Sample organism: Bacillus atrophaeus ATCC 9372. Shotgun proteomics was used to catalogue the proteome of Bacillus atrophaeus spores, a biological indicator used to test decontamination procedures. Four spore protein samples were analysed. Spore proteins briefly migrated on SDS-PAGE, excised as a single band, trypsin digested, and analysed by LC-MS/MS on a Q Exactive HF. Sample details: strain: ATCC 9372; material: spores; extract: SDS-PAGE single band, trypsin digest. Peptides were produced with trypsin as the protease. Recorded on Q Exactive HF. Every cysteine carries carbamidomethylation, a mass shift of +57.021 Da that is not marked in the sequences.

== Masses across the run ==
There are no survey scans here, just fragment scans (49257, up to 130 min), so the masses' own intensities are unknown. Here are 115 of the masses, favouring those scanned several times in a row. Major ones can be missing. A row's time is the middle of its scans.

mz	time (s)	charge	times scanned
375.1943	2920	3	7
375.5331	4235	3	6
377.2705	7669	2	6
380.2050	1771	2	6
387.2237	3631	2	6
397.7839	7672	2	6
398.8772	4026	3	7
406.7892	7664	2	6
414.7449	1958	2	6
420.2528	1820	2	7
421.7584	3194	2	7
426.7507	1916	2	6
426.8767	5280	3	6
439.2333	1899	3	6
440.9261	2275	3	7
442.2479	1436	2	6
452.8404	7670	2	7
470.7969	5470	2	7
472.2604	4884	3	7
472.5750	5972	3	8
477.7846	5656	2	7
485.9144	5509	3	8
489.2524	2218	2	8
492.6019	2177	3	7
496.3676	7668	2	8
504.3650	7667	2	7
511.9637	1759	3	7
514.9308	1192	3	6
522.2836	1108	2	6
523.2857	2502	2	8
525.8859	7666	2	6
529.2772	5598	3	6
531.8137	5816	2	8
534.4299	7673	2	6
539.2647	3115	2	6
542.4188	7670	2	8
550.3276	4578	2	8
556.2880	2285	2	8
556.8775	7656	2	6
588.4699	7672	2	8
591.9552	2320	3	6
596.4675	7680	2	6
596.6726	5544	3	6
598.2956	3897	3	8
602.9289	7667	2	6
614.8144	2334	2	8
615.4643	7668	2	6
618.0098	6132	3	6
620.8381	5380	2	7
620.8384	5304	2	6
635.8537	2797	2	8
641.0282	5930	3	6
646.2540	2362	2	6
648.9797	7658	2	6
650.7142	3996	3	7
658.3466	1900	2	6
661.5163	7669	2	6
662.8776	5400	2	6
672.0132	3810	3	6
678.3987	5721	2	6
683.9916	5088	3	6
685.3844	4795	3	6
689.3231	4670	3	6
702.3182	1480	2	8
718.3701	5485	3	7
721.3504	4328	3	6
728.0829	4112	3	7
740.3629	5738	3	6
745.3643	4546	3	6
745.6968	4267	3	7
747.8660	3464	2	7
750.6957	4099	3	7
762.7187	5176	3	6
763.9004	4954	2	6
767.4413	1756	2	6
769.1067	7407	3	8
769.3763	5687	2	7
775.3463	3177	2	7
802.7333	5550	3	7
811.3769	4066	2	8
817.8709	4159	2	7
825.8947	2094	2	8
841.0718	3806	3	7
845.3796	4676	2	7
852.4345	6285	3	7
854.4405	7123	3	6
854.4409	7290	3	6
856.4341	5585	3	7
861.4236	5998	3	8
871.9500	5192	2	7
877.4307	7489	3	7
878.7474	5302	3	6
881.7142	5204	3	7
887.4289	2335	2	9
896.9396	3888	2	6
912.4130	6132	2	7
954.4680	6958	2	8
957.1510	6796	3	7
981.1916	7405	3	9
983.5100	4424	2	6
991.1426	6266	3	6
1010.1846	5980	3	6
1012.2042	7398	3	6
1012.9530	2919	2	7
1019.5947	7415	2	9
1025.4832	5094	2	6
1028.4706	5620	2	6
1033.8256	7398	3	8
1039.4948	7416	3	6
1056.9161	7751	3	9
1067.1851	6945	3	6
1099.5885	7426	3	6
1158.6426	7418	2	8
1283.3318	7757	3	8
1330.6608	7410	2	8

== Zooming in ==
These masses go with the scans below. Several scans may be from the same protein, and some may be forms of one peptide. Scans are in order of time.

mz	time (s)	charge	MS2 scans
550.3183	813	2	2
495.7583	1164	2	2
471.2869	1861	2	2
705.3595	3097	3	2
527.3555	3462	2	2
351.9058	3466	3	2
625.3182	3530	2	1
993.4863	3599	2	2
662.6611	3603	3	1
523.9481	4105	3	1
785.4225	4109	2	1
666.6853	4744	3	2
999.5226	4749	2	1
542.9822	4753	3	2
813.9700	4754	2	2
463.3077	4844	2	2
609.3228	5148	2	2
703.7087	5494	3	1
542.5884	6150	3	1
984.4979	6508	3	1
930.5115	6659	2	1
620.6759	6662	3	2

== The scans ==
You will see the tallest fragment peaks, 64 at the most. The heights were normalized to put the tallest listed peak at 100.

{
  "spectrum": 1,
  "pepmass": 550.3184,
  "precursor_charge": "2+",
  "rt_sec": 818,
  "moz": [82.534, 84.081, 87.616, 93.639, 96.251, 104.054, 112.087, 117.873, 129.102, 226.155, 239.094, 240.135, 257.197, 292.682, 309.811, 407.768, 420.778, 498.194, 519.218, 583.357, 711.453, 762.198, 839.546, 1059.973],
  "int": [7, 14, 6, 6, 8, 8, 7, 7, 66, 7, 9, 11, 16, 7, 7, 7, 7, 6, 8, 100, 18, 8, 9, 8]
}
Plausible peptides:
1. MEKKPLTPR [90%]
Matched peaks:
84.081: immonium K-NH3
104.054: immonium M
112.087: immonium R-NH3
583.357: y5
711.453: y6
839.546: y7

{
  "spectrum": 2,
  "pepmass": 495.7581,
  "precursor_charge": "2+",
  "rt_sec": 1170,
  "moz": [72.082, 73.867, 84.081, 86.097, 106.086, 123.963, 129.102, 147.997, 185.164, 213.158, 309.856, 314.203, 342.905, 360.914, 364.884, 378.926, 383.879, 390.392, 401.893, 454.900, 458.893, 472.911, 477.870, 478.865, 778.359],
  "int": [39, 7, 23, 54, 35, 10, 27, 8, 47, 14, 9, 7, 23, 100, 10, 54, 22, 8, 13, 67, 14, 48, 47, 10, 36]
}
Plausible peptides:
1. VLTNEEASK [90%]
Matched peaks:
72.082: immonium V
84.081: immonium K-NH3
86.097: immonium L/I
129.102: y1-H2O
185.164: a2
213.158: b2
314.203: b3
778.359: y7

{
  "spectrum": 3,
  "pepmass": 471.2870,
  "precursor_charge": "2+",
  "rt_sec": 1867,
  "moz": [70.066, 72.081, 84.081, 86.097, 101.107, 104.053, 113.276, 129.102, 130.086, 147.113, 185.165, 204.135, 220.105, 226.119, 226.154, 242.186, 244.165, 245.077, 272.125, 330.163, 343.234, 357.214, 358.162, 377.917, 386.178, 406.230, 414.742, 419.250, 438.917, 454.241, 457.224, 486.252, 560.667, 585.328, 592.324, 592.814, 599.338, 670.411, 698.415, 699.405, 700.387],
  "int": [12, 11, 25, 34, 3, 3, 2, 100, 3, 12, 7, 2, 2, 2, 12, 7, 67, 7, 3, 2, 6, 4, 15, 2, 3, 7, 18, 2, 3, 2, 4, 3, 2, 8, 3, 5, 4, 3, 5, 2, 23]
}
Plausible peptides:
1. LKDEIVPK [75%]
2. IKDELVPK [25%]
Matched peaks (first sequence):
70.066: immonium P
72.081: immonium V
84.081: immonium K-NH3
86.097: immonium L/I
101.107: immonium K
129.102: y1-H2O
130.086: y1-NH3
147.113: y1
226.154: y2-H2O
242.186: b2
244.165: y2
245.077: internal-DE
343.234: y3
357.214: b3
358.162: internal-DEI
406.230: y7-NH3^2
414.742: y7^2
486.252: b4
599.338: b5
700.387: y6

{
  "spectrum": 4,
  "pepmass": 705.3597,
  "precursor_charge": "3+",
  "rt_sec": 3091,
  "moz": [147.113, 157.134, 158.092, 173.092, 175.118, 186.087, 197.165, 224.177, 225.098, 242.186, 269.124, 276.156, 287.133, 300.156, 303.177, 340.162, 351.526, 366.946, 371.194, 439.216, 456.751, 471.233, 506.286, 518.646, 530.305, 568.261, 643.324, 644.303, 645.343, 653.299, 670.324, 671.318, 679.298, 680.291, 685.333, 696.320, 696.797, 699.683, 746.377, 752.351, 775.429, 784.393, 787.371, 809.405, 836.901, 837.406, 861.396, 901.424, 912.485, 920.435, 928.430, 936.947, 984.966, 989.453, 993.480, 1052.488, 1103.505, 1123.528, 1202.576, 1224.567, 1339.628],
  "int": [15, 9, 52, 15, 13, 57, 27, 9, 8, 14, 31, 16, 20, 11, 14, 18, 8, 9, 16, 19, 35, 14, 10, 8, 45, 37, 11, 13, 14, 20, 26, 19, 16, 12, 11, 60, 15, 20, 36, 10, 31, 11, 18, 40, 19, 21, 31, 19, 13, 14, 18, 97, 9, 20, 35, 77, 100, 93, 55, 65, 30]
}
Plausible peptides:
1. KIAEVAYHVNQDTDNIGAR [99%]
Matched peaks:
158.092: y1-NH3
175.118: y1
224.177: b2-H2O
242.186: b2
300.156: internal-AEV
303.177: y3
371.194: internal-AEVA
456.751: b8^2
471.233: internal-VAYH
506.286: b9^2
530.305: y5
645.343: y6
670.324: y12^2
699.683: precursor-NH3^3
746.377: y7
775.429: b7
787.371: y14^2
836.901: y15^2
837.406: y15^2 13C
861.396: y8
901.424: y16^2
912.485: b8
928.430: y17-NH3^2
936.947: y17^2
984.966: y18-NH3^2
989.453: y9
993.480: y18^2
1103.505: y10
1202.576: y11
1339.628: y12
Likely co-fragmented peptide: NATADQIQEYEK, 2+, precursor 705.33. Ions: y1 147.113, b2 186.087, y2 276.156, b3 287.133, y3 439.216, y4 568.261, y5 696.320, y6 809.405, y8 1052.488, y9 1123.528, y10 1224.567

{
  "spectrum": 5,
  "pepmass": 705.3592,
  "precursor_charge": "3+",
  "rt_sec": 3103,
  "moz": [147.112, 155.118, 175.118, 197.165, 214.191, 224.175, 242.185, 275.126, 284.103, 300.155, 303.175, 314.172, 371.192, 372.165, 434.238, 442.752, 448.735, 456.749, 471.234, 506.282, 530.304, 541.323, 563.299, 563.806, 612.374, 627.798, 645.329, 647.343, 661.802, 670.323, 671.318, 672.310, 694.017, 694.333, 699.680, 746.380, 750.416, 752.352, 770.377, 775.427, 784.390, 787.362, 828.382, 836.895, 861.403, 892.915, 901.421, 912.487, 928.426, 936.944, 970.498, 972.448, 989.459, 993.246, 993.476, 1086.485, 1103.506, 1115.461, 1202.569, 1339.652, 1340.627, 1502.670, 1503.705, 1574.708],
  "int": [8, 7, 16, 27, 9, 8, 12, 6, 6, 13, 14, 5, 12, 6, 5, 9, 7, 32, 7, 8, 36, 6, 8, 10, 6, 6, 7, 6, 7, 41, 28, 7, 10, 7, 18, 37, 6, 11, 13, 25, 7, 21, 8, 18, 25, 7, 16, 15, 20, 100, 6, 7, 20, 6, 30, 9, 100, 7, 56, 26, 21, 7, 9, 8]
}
Same precursor as scan 4 and at about the same time. Shared peaks include scan 4's y11, y12, y12^2, y14^2, y15^2, y16^2, y17^2 and y18^2.
Plausible peptides:
1. KIAEVAYHVNQDTDNIGAR [99%]
Matched peaks:
175.118: y1
214.191: a2
224.175: b2-H2O
242.185: b2
300.155: internal-AEV
303.175: y3
371.192: internal-AEVA
372.165: internal-AYH
456.749: b8^2
471.234: internal-VAYH
506.282: b9^2
530.304: y5
541.323: b5
563.299: b10^2
563.806: b10^2 13C
612.374: b6
645.329: y6
661.802: y12-NH3^2
670.323: y12^2
699.680: precursor-NH3^3
746.380: y7
775.427: b7
787.362: y14^2
828.382: y15-NH3^2
836.895: y15^2
861.403: y8
892.915: y16-NH3^2
901.421: y16^2
912.487: b8
928.426: y17-NH3^2
936.944: y17^2
970.498: b18^2
972.448: y9-NH3
989.459: y9
993.476: y18^2
1086.485: y10-NH3
1103.506: y10
1202.569: y11
1339.652: y12
1502.670: y13

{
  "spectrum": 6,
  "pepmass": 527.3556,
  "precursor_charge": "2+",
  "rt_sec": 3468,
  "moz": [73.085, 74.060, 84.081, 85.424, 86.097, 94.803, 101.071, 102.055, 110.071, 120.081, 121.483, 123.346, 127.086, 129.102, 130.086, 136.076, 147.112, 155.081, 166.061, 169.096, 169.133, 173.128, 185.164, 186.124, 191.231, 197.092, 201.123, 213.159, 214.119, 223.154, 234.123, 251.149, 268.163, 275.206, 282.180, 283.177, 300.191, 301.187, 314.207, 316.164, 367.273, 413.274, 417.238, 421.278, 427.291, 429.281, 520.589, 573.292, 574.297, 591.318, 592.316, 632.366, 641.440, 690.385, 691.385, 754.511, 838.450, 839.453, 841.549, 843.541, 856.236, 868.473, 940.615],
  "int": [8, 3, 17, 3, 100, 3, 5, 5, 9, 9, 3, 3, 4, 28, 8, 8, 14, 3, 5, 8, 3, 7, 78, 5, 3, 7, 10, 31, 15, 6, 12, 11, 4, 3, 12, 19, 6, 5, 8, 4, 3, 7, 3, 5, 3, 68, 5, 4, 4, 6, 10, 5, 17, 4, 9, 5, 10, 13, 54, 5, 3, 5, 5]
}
Plausible peptides:
1. IVSLLVPGKK [99%]
Matched peaks:
84.081: immonium K-NH3
86.097: immonium L/I
127.086: internal-PG-CO
129.102: y1-H2O
130.086: y1-NH3
147.112: y1
155.081: internal-PG
173.128: internal-SL-CO
185.164: a2
186.124: internal-GK
201.123: internal-SL
213.159: b2
275.206: y2
282.180: b3-H2O
283.177: internal-PGK
300.191: b3
314.207: internal-SLL
413.274: b4
421.278: y8^2
429.281: y4
754.511: y7
841.549: y8
940.615: y9

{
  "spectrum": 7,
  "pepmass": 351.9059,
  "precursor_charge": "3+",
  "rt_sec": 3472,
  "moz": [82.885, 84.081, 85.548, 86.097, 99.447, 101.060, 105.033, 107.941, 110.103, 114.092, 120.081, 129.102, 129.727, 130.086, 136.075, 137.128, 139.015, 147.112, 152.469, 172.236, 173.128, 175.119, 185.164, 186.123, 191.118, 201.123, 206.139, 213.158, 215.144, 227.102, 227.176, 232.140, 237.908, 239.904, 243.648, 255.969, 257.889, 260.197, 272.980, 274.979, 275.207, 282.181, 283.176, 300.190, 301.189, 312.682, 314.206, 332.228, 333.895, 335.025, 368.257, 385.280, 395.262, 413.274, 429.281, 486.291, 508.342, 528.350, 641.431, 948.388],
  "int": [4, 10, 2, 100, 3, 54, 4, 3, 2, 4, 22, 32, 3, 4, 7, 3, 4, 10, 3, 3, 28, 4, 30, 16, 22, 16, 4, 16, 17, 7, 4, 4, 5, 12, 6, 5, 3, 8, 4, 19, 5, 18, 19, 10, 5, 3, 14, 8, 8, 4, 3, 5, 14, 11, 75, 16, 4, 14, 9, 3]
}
The same neutral mass as scan 6, at another charge and at about the same time. Recurring here: scan 6's b2, b3, b4, y1, y2 and y4.
Plausible peptides:
1. IVSLLVPGKK [99%]
Matched peaks:
84.081: immonium K-NH3
86.097: immonium L/I
129.102: y1-H2O
130.086: y1-NH3
147.112: y1
173.128: internal-SL-CO
185.164: a2
186.123: internal-GK
201.123: internal-SL
213.158: b2
215.144: y4^2
227.176: internal-LL
275.207: y2
282.181: b3-H2O
283.176: internal-PGK
300.190: b3
314.206: internal-SLL
332.228: y3
385.280: a4
395.262: b4-H2O
413.274: b4
429.281: y4
528.350: y5
641.431: y6

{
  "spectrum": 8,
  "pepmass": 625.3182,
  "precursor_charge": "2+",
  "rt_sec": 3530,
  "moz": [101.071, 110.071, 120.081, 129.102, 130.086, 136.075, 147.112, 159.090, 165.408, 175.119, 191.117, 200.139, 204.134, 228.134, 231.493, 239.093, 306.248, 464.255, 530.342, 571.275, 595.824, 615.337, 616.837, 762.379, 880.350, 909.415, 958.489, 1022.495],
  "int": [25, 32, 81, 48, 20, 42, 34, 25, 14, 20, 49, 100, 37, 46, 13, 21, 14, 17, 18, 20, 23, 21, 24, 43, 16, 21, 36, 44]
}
Plausible peptides:
1. NILM(ox)M(ox)GPTGVGK [99%]
Matched peaks:
129.102: y1-H2O
130.086: y1-NH3
147.112: y1
200.139: a2
204.134: y2
228.134: b2
762.379: y8
909.415: y9
1022.495: y10

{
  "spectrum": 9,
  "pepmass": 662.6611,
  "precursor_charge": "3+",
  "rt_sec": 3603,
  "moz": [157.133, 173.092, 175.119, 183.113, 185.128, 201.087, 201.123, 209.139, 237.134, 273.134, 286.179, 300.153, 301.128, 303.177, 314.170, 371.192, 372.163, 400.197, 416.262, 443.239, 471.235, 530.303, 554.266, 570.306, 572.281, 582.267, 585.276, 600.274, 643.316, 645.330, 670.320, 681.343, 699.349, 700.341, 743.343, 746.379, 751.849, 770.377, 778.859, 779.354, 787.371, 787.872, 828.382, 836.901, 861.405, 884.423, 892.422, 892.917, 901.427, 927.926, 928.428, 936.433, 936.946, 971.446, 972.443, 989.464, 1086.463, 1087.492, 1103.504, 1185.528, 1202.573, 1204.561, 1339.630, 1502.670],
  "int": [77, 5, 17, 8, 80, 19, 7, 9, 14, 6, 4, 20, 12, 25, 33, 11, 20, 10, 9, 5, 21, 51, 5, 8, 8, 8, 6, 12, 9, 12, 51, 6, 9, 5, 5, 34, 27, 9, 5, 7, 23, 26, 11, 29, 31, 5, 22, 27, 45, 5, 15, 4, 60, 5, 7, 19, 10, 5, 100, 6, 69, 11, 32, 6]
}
Against scan 5, the neutral mass is about 128.09 Da lighter. The peaks in common include scan 5's y10, y11, y12, y12^2, y14^2, y15^2, y16^2 and y17^2.
Plausible peptides:
1. IAEVAYHVNQDTDNIGAR [99%]
Matched peaks:
157.133: a2
173.092: internal-AE-CO
175.119: y1
185.128: b2
201.087: internal-AE
209.139: internal-HV-CO
237.134: internal-HV
273.134: internal-YH-CO
286.179: a3
300.153: internal-AEV
301.128: internal-YH
303.177: y3
314.170: b3
371.192: internal-AEVA
372.163: internal-AYH
400.197: internal-YHV
416.262: y4
471.235: internal-VAYH
530.303: y5
645.330: y6
670.320: y12^2
743.343: y13-NH3^2
746.379: y7
751.849: y13^2
778.859: y14-NH3^2
779.354: y14-NH3^2 13C
787.371: y14^2
787.872: y14^2 13C
828.382: y15-NH3^2
836.901: y15^2
861.405: y8
892.422: y16-H2O^2
892.917: y16-NH3^2
901.427: y16^2
928.428: y17-NH3^2
936.946: y17^2
971.446: y9-H2O
972.443: y9-NH3
989.464: y9
1103.504: y10
1202.573: y11
1339.630: y12

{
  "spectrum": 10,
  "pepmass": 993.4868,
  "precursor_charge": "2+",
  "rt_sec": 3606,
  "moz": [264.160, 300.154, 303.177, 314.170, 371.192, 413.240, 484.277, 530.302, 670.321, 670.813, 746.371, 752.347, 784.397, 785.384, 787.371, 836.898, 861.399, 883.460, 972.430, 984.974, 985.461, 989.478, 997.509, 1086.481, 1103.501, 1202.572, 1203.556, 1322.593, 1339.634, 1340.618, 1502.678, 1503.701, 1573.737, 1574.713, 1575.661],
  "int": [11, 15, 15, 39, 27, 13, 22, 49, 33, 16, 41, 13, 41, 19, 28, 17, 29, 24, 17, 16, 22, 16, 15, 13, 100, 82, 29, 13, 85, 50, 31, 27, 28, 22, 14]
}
The same neutral mass as scan 9, at another charge and at about the same time. The peaks in common include that scan's y8, y9, y10, y11, y12, y12^2, y14^2 and y15^2.
Plausible peptides:
1. IAEVAYHVNQDTDNIGAR [99%]
Matched peaks:
300.154: internal-AEV
303.177: y3
314.170: b3
371.192: internal-AEVA
413.240: b4
484.277: b5
530.302: y5
670.321: y12^2
746.371: y7
784.397: b7
787.371: y14^2
836.898: y15^2
861.399: y8
883.460: b8
972.430: y9-NH3
984.974: precursor-NH3^2
989.478: y9
997.509: b9
1086.481: y10-NH3
1103.501: y10
1202.572: y11
1322.593: y12-NH3
1339.634: y12
1502.678: y13
1573.737: y14

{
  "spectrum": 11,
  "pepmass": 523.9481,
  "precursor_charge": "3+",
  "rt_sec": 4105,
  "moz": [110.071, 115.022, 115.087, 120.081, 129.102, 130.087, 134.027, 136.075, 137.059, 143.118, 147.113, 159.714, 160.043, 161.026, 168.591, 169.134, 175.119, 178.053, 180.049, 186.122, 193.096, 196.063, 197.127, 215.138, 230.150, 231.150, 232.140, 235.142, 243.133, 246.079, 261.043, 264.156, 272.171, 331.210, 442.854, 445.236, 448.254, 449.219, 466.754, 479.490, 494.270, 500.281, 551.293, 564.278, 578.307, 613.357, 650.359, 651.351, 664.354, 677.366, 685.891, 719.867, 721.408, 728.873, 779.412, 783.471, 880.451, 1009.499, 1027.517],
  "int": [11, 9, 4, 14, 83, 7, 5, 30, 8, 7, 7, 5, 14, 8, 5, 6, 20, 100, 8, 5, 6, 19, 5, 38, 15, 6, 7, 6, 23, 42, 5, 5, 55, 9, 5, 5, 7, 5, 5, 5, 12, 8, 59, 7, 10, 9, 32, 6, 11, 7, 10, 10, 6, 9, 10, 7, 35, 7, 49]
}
Plausible peptides:
1. IEATKFTEVGYVGR [99%]
Matched peaks:
120.081: immonium F
136.075: immonium Y
175.119: y1
215.138: a2
230.150: internal-TK
232.140: y2
243.133: b2
331.210: y3
448.254: internal-ATKF
494.270: y4
551.293: y5
578.307: y10^2
650.359: y6
664.354: y12^2
719.867: y13-H2O^2
728.873: y13^2
779.412: y7
880.451: y8
1009.499: y9-H2O
1027.517: y9

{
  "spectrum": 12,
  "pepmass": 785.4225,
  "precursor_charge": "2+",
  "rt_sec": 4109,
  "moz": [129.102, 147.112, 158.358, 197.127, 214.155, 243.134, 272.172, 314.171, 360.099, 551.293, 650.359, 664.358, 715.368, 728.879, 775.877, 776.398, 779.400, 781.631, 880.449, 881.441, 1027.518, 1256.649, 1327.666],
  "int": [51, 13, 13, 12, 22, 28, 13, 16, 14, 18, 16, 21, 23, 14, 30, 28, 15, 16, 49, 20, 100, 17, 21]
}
Same neutral mass as scan 11, at another charge and at about the same time. The peaks in common include scan 11's b2, y5, y6, y7, y8, y9, y12^2 and y13^2.
Plausible peptides:
1. IEATKFTEVGYVGR [90%]
Matched peaks:
243.134: b2
314.171: b3
551.293: y5
650.359: y6
664.358: y12^2
728.879: y13^2
776.398: precursor-H2O^2
779.400: y7
880.449: y8
1027.518: y9
1256.649: y11

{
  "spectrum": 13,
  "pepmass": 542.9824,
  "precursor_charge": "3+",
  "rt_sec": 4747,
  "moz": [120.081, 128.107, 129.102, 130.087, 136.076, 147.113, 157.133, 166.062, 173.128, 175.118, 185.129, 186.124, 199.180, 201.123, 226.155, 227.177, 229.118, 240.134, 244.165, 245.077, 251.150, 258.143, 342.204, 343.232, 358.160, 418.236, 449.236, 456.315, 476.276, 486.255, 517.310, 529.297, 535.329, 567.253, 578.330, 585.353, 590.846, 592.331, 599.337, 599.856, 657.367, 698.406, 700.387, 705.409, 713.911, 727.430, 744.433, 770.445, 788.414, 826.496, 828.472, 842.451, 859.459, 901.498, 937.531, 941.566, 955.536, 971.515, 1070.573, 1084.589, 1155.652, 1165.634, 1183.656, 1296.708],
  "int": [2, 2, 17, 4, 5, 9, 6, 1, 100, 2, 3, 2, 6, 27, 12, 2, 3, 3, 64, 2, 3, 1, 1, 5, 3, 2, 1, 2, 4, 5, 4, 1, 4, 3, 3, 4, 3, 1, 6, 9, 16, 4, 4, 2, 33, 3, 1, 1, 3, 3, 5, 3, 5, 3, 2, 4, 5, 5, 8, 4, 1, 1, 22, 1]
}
Plausible peptides:
1. SLLDEKLKDEIVPK [99%]
Matched peaks:
129.102: y1-H2O
130.087: y1-NH3
147.113: y1
173.128: a2
201.123: b2
226.155: y2-H2O
229.118: internal-LD
240.134: internal-EK-H2O
244.165: y2
245.077: internal-DE
258.143: internal-EK
342.204: internal-LLD
343.232: y3
358.160: internal-LDE
456.315: y4
476.276: y12^3
486.255: internal-LDEK
535.329: y9^2
585.353: y5
590.846: y10-H2O^2
599.856: y10^2
657.367: y11^2
700.387: y6
713.911: y12^2
770.445: y13^2
828.472: y7
941.566: y8
1296.708: y11-NH3

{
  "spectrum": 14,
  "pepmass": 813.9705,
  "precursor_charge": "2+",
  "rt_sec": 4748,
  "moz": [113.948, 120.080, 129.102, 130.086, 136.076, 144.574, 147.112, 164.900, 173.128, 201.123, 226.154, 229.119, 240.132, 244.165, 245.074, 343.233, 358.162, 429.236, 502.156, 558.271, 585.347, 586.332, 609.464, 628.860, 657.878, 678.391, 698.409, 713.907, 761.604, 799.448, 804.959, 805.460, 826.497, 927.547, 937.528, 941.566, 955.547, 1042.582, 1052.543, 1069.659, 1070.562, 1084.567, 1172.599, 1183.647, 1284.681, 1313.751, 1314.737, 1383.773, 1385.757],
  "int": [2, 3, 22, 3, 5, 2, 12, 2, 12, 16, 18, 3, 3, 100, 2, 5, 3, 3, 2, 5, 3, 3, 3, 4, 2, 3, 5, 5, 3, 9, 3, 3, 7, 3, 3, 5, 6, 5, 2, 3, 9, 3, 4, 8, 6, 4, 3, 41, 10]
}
Same neutral mass as scan 13, in a different charge state and at about the same time. Shared peaks include scan 13's b2, y1, y2, y3, y8 and y12^2.
Plausible peptides:
1. SLLDEKLKDEIVPK [99%]
Matched peaks:
129.102: y1-H2O
130.086: y1-NH3
147.112: y1
173.128: a2
201.123: b2
226.154: y2-H2O
229.119: internal-LD
244.165: y2
245.074: internal-DE
343.233: y3
358.162: internal-LDE
429.236: b4
558.271: b5
713.907: y12^2
799.448: b7
804.959: precursor-H2O^2
805.460: precursor-NH3^2
927.547: b8
941.566: y8
1042.582: b9
1069.659: y9
1284.681: b11
1383.773: b12

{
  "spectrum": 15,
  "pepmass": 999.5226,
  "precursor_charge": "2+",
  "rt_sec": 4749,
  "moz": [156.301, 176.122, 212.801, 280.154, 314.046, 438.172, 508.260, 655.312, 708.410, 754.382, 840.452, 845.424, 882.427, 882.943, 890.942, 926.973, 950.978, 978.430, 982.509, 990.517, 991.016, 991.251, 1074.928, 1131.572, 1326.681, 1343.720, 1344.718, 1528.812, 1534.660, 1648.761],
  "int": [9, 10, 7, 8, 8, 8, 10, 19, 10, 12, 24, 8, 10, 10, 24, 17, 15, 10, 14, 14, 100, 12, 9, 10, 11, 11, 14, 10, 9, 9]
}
Plausible peptides:
1. QIVDRLDQYIVGQHDAK [90%]
Matched peaks:
438.172: internal-GQHD
655.312: y6
708.410: b6-NH3
754.382: y7
840.452: b7
882.427: b15-NH3^2
890.942: b15^2
926.973: y16-NH3^2
990.517: precursor-H2O^2
991.016: precursor-NH3^2
1131.572: b9
1326.681: b11-NH3
1343.720: b11
1344.718: b11 13C
1528.812: b13

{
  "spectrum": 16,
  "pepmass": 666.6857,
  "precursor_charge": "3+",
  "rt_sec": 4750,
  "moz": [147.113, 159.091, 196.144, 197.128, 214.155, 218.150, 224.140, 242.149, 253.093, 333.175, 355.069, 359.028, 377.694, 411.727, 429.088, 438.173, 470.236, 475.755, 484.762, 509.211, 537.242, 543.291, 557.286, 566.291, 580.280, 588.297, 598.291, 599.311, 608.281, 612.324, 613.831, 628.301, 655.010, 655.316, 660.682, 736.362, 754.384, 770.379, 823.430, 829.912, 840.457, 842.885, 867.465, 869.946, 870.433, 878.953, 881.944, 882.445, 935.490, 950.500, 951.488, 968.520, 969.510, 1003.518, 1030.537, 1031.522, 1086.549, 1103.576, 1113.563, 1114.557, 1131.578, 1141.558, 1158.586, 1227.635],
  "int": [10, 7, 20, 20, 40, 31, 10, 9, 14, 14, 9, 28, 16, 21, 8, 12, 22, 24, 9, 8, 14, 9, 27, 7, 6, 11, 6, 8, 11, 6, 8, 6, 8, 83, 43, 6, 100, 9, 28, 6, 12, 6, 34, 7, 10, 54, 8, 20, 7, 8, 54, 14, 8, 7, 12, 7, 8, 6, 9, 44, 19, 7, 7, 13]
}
The same neutral mass as scan 15, in a different charge state and at about the same time. Recurring here: that scan's b7, b9, y6 and y7.
Plausible peptides:
1. QIVDRLDQYIVGQHDAK [99%]
Matched peaks:
147.113: y1
214.155: a2
218.150: y2
224.140: b2-H2O
242.149: b2
253.093: internal-HD
333.175: y3
377.694: y7^2
411.727: b7-H2O^2
438.173: internal-GQHD
470.236: y4
475.755: b8-H2O^2
484.762: b8^2
557.286: b9-H2O^2
566.291: b9^2
580.280: y5-H2O
598.291: y5
613.831: b10-H2O^2
628.301: y11-H2O^2
655.316: y6
660.682: precursor-H2O^3
754.384: y7
823.430: b7-NH3
840.457: b7
867.465: y8
869.946: y15-H2O^2
870.433: y15-NH3^2
878.953: y15^2
881.944: b15-H2O^2
882.445: b15-NH3^2
935.490: y16^2
950.500: b8-H2O
951.488: b8-NH3
968.520: b8
1030.537: y9
1103.576: a9
1113.563: b9-H2O
1114.557: b9-NH3
1131.578: b9
1141.558: y10-NH3
1158.586: y10
1227.635: b10-NH3

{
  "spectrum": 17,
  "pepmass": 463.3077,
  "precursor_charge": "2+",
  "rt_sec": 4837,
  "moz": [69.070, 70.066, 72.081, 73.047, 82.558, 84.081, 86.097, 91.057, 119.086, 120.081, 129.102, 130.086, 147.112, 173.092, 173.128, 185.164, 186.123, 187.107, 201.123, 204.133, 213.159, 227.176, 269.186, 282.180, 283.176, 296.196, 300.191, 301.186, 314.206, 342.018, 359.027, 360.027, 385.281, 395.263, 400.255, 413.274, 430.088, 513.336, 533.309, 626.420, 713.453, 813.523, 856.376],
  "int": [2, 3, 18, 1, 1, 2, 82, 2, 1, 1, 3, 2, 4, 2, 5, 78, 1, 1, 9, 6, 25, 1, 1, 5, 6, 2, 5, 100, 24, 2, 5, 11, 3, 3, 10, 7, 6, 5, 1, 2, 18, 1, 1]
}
Against scan 7, this peptide measures about 128.10 Da lighter. Shared peaks include that scan's b2, b3, b4 and y1. Moved by the same mass: scan 7's y3 to 204.133 (y2 here), y4 to 301.186 (y3 here), y5 to 400.255 (y4 here), y6 to 513.336 (y5 here).
Plausible peptides:
1. IVSLLVPGK [99%]
Matched peaks:
70.066: immonium P
72.081: immonium V
84.081: immonium K-NH3
86.097: immonium L/I
129.102: y1-H2O
130.086: y1-NH3
147.112: y1
173.128: internal-SL-CO
185.164: a2
186.123: y2-H2O
187.107: y2-NH3
201.123: internal-SL
204.133: y2
213.159: b2
227.176: internal-LL
282.180: b3-H2O
283.176: y3-H2O
296.196: internal-SLL-H2O
300.191: b3
301.186: y3
314.206: internal-SLL
385.281: a4
395.263: b4-H2O
400.255: y4
413.274: b4
513.336: y5
626.420: y6
713.453: y7

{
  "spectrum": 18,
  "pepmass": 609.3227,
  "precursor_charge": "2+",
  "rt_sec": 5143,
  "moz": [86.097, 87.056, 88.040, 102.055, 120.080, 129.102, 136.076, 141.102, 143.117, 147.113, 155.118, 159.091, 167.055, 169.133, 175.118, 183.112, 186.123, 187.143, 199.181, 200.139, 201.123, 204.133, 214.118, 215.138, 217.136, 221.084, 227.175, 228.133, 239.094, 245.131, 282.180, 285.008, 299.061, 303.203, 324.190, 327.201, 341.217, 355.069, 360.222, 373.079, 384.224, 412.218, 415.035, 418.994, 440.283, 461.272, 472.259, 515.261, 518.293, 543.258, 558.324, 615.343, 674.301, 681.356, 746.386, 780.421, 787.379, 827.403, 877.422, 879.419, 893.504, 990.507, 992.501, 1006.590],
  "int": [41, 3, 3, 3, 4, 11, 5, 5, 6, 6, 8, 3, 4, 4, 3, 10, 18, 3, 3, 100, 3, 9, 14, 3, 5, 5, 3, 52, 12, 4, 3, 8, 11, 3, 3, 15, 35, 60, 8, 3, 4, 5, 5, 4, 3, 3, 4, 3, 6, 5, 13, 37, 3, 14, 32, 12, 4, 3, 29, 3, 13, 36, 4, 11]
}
Compared with scan 8, the neutral mass is about 31.99 Da lighter. Shared peaks include that scan's b2, y1 and y2. Moved by the same mass: that scan's y9 to 877.422, y10 to 990.507.
Plausible peptides:
1. NILMMGPTGVGK [99%]
Matched peaks:
86.097: immonium L/I
87.056: a1
129.102: y1-H2O
147.113: y1
186.123: y2-H2O
199.181: internal-IL-CO
200.139: a2
204.133: y2
214.118: internal-GVG
217.136: internal-LM-CO
227.175: internal-IL
228.133: b2
245.131: internal-LM
303.203: y3
324.190: b3-NH3
341.217: b3
360.222: y4
412.218: internal-PTGVG
461.272: y5
472.259: b4
558.324: y6
615.343: y7
746.386: y8
877.422: y9
990.507: y10

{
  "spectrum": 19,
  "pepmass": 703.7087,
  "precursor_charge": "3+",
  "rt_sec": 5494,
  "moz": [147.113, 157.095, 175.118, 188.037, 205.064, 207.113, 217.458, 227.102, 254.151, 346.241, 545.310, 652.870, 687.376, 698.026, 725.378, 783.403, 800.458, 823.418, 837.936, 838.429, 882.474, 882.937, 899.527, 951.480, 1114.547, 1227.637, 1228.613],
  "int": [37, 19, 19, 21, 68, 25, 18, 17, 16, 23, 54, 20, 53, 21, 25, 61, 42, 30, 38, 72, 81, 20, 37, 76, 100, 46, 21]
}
Plausible peptides:
1. (pyro)-QIVDRLDQYIVGQHDAKK [90%]
Matched peaks:
147.113: y1
157.095: internal-VG
207.113: b2-H2O
346.241: y3
698.026: precursor-NH3^3
783.403: y7
823.418: b7
882.474: y8
951.480: b8
1114.547: b9
1227.637: b10

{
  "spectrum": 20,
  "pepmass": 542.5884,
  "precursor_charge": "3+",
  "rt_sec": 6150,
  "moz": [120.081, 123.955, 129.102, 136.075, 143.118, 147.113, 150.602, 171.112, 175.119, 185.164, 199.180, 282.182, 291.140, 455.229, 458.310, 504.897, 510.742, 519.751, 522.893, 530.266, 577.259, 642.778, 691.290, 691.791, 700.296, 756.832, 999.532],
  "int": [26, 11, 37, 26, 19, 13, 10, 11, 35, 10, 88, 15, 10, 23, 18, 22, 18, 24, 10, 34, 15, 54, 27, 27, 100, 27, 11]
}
Plausible peptides:
1. LIDMDEVGQEAVLR plus a calcium ion in place of two protons (+37.947 Da), site not determined [90%]
Matched peaks:
143.118: internal-AV-CO
171.112: internal-AV
175.119: y1
199.180: a2
455.229: y8^2
458.310: y4
504.897: y13^3
510.742: y9-H2O^2
519.751: y9^2
577.259: y10^2
642.778: y11^2
691.290: y12-H2O^2
691.791: y12-NH3^2
700.296: y12^2
756.832: y13^2

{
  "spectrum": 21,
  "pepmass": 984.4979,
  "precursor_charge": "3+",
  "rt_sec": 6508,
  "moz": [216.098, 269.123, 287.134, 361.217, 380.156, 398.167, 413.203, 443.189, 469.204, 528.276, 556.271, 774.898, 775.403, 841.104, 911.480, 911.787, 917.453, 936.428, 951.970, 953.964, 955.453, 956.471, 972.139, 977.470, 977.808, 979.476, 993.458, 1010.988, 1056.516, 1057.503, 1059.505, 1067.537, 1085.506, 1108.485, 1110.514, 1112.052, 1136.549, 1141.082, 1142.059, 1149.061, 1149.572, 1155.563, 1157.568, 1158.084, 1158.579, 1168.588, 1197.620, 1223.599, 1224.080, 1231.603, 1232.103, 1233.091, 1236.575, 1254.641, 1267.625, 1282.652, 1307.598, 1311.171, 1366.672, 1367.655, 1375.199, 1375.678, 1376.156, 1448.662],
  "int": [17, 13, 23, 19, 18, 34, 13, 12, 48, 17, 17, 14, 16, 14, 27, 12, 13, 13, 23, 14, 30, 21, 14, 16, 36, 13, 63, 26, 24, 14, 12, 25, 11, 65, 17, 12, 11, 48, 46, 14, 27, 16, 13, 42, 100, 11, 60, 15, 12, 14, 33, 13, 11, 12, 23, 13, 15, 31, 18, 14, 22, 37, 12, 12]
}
Plausible peptides:
1. AEQGGIIFIDEIDKIAKN(deam)GGASSSADVSR isolated at M+2 [70%]
2. anything else [30%]
Matched peaks:
216.098: internal-GAS
361.217: y3
443.189: b5
528.276: a6
556.271: b6
774.898: y16^2
775.403: y16^2 13C
911.480: b9-H2O
936.428: y10
993.458: y11
1010.988: y20^2
1067.537: y21^2
1108.485: y12
1141.082: y22^2
1149.572: b23-H2O^2
1155.563: b11-H2O
1158.579: b23^2
1197.620: y23^2
1236.575: y13
1282.652: y25^2
1307.598: y14
1311.171: y26^2
1366.672: y27-NH3^2
1375.199: y27^2

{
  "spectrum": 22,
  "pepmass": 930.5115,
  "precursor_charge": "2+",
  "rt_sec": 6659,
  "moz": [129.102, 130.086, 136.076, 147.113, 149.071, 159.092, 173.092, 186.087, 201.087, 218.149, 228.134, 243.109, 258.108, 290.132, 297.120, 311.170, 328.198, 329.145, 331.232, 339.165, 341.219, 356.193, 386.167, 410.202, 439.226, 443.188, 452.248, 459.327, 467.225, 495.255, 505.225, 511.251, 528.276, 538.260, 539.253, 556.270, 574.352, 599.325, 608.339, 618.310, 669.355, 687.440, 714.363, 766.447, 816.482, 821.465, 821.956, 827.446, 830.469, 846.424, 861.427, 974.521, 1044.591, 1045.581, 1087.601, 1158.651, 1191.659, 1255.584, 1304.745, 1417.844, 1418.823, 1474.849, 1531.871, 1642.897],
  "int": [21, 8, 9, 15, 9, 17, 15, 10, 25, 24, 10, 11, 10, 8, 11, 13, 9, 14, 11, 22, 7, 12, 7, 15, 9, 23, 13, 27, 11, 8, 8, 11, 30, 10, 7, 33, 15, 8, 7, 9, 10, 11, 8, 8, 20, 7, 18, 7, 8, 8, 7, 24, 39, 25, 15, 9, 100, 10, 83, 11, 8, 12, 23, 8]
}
Plausible peptides:
1. AEQGGIIFIDEIDKIAK [99%]
Matched peaks:
129.102: y1-H2O
130.086: y1-NH3
147.113: y1
173.092: a2
186.087: internal-QG
201.087: b2
218.149: y2
228.134: internal-GGI
243.109: internal-QGG
258.108: internal-EQ
329.145: b3
331.232: y3
341.219: internal-GGII
356.193: internal-QGGI
386.167: b4
443.188: b5
459.327: y4
505.225: internal-FIDE
528.276: a6
538.260: b6-H2O
556.270: b6
574.352: y5
669.355: b7
687.440: y6
816.482: y7
821.465: y15-H2O^2
821.956: y15-NH3^2
830.469: y15^2
1044.591: y9
1191.659: y10
1304.745: y11
1474.849: y13
1531.871: y14

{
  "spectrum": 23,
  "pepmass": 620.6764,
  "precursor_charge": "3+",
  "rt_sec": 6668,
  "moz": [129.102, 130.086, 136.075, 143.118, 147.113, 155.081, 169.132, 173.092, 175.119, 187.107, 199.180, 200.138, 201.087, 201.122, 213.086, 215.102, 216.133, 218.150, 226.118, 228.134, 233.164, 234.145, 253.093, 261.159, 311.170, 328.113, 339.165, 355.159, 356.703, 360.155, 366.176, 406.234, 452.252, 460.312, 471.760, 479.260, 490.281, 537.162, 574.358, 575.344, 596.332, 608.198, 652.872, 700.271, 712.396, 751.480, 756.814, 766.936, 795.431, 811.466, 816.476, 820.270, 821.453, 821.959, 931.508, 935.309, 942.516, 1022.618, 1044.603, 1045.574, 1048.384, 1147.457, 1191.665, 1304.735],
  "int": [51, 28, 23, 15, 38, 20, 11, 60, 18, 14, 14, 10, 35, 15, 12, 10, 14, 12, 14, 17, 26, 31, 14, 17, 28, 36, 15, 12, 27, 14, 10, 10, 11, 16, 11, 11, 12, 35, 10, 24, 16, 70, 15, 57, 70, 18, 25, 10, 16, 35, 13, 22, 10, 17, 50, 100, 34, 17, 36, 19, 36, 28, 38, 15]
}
Same neutral mass as scan 22, in a different charge state and at about the same time. The peaks in common include scan 22's b2, y1, y2, y5, y7, y9, y10 and y11.
Plausible peptides:
1. AEQGGIIFIDEIDKIAK [99%]
Matched peaks:
129.102: y1-H2O
130.086: y1-NH3
147.113: y1
173.092: a2
200.138: y2-H2O
201.087: b2
201.122: y2-NH3
218.150: y2
228.134: internal-GGI
574.358: y5
596.332: y10^2
652.872: y11^2
816.476: y7
821.453: y15-H2O^2
821.959: y15-NH3^2
931.508: y8
1044.603: y9
1191.665: y10
1304.735: y11

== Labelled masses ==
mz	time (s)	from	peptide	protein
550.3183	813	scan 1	MEKKPLTPR	hslU
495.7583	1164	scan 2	VLTNEEASK	hslU
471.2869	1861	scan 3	LKDEIVPK (I or L uncertain)	hslU
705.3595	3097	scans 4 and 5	KIAEVAYHVNQDTDNIGAR	hslU
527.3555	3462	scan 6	IVSLLVPGKK	hslU
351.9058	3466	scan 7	IVSLLVPGKK	hslU
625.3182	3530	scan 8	NILM(ox)M(ox)GPTGVGK	hslU
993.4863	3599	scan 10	IAEVAYHVNQDTDNIGAR	hslU
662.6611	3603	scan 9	IAEVAYHVNQDTDNIGAR	hslU
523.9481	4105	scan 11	IEATKFTEVGYVGR	hslU
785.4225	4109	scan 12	IEATKFTEVGYVGR	hslU
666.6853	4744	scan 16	QIVDRLDQYIVGQHDAK	hslU
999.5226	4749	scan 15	QIVDRLDQYIVGQHDAK	hslU
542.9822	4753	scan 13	SLLDEKLKDEIVPK	hslU
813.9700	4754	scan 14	SLLDEKLKDEIVPK	hslU
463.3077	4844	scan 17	IVSLLVPGK	hslU
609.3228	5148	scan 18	NILMMGPTGVGK	hslU
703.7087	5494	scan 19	(pyro)-QIVDRLDQYIVGQHDAKK	hslU
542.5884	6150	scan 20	LIDMDEVGQEAVLR with a calcium ion in place of two protons (+37.947 Da); the site is not settled	hslU
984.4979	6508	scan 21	AEQGGIIFIDEIDKIAKN(deam)GGASSSADVSR isolated at M+2 (uncertain)	hslU, if the peptide is right
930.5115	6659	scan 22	AEQGGIIFIDEIDKIAK	hslU
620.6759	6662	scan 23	AEQGGIIFIDEIDKIAK	hslU

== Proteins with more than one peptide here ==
- Scans 1, 2, 3, 4, 5, 6, 7, 8, 9, 10, 11, 12, 13, 14, 15, 16, 17, 18, 19, 20, 22 and 23: 14 peptides of ATP-dependent protease ATPase subunit HslU (hslU, A0ABM5LW89). These scans cover residues 1-27, 40-65, 83-96, 133-142, 247-286 and 399-417 of its 467 residues. Scan 21 may belong here too.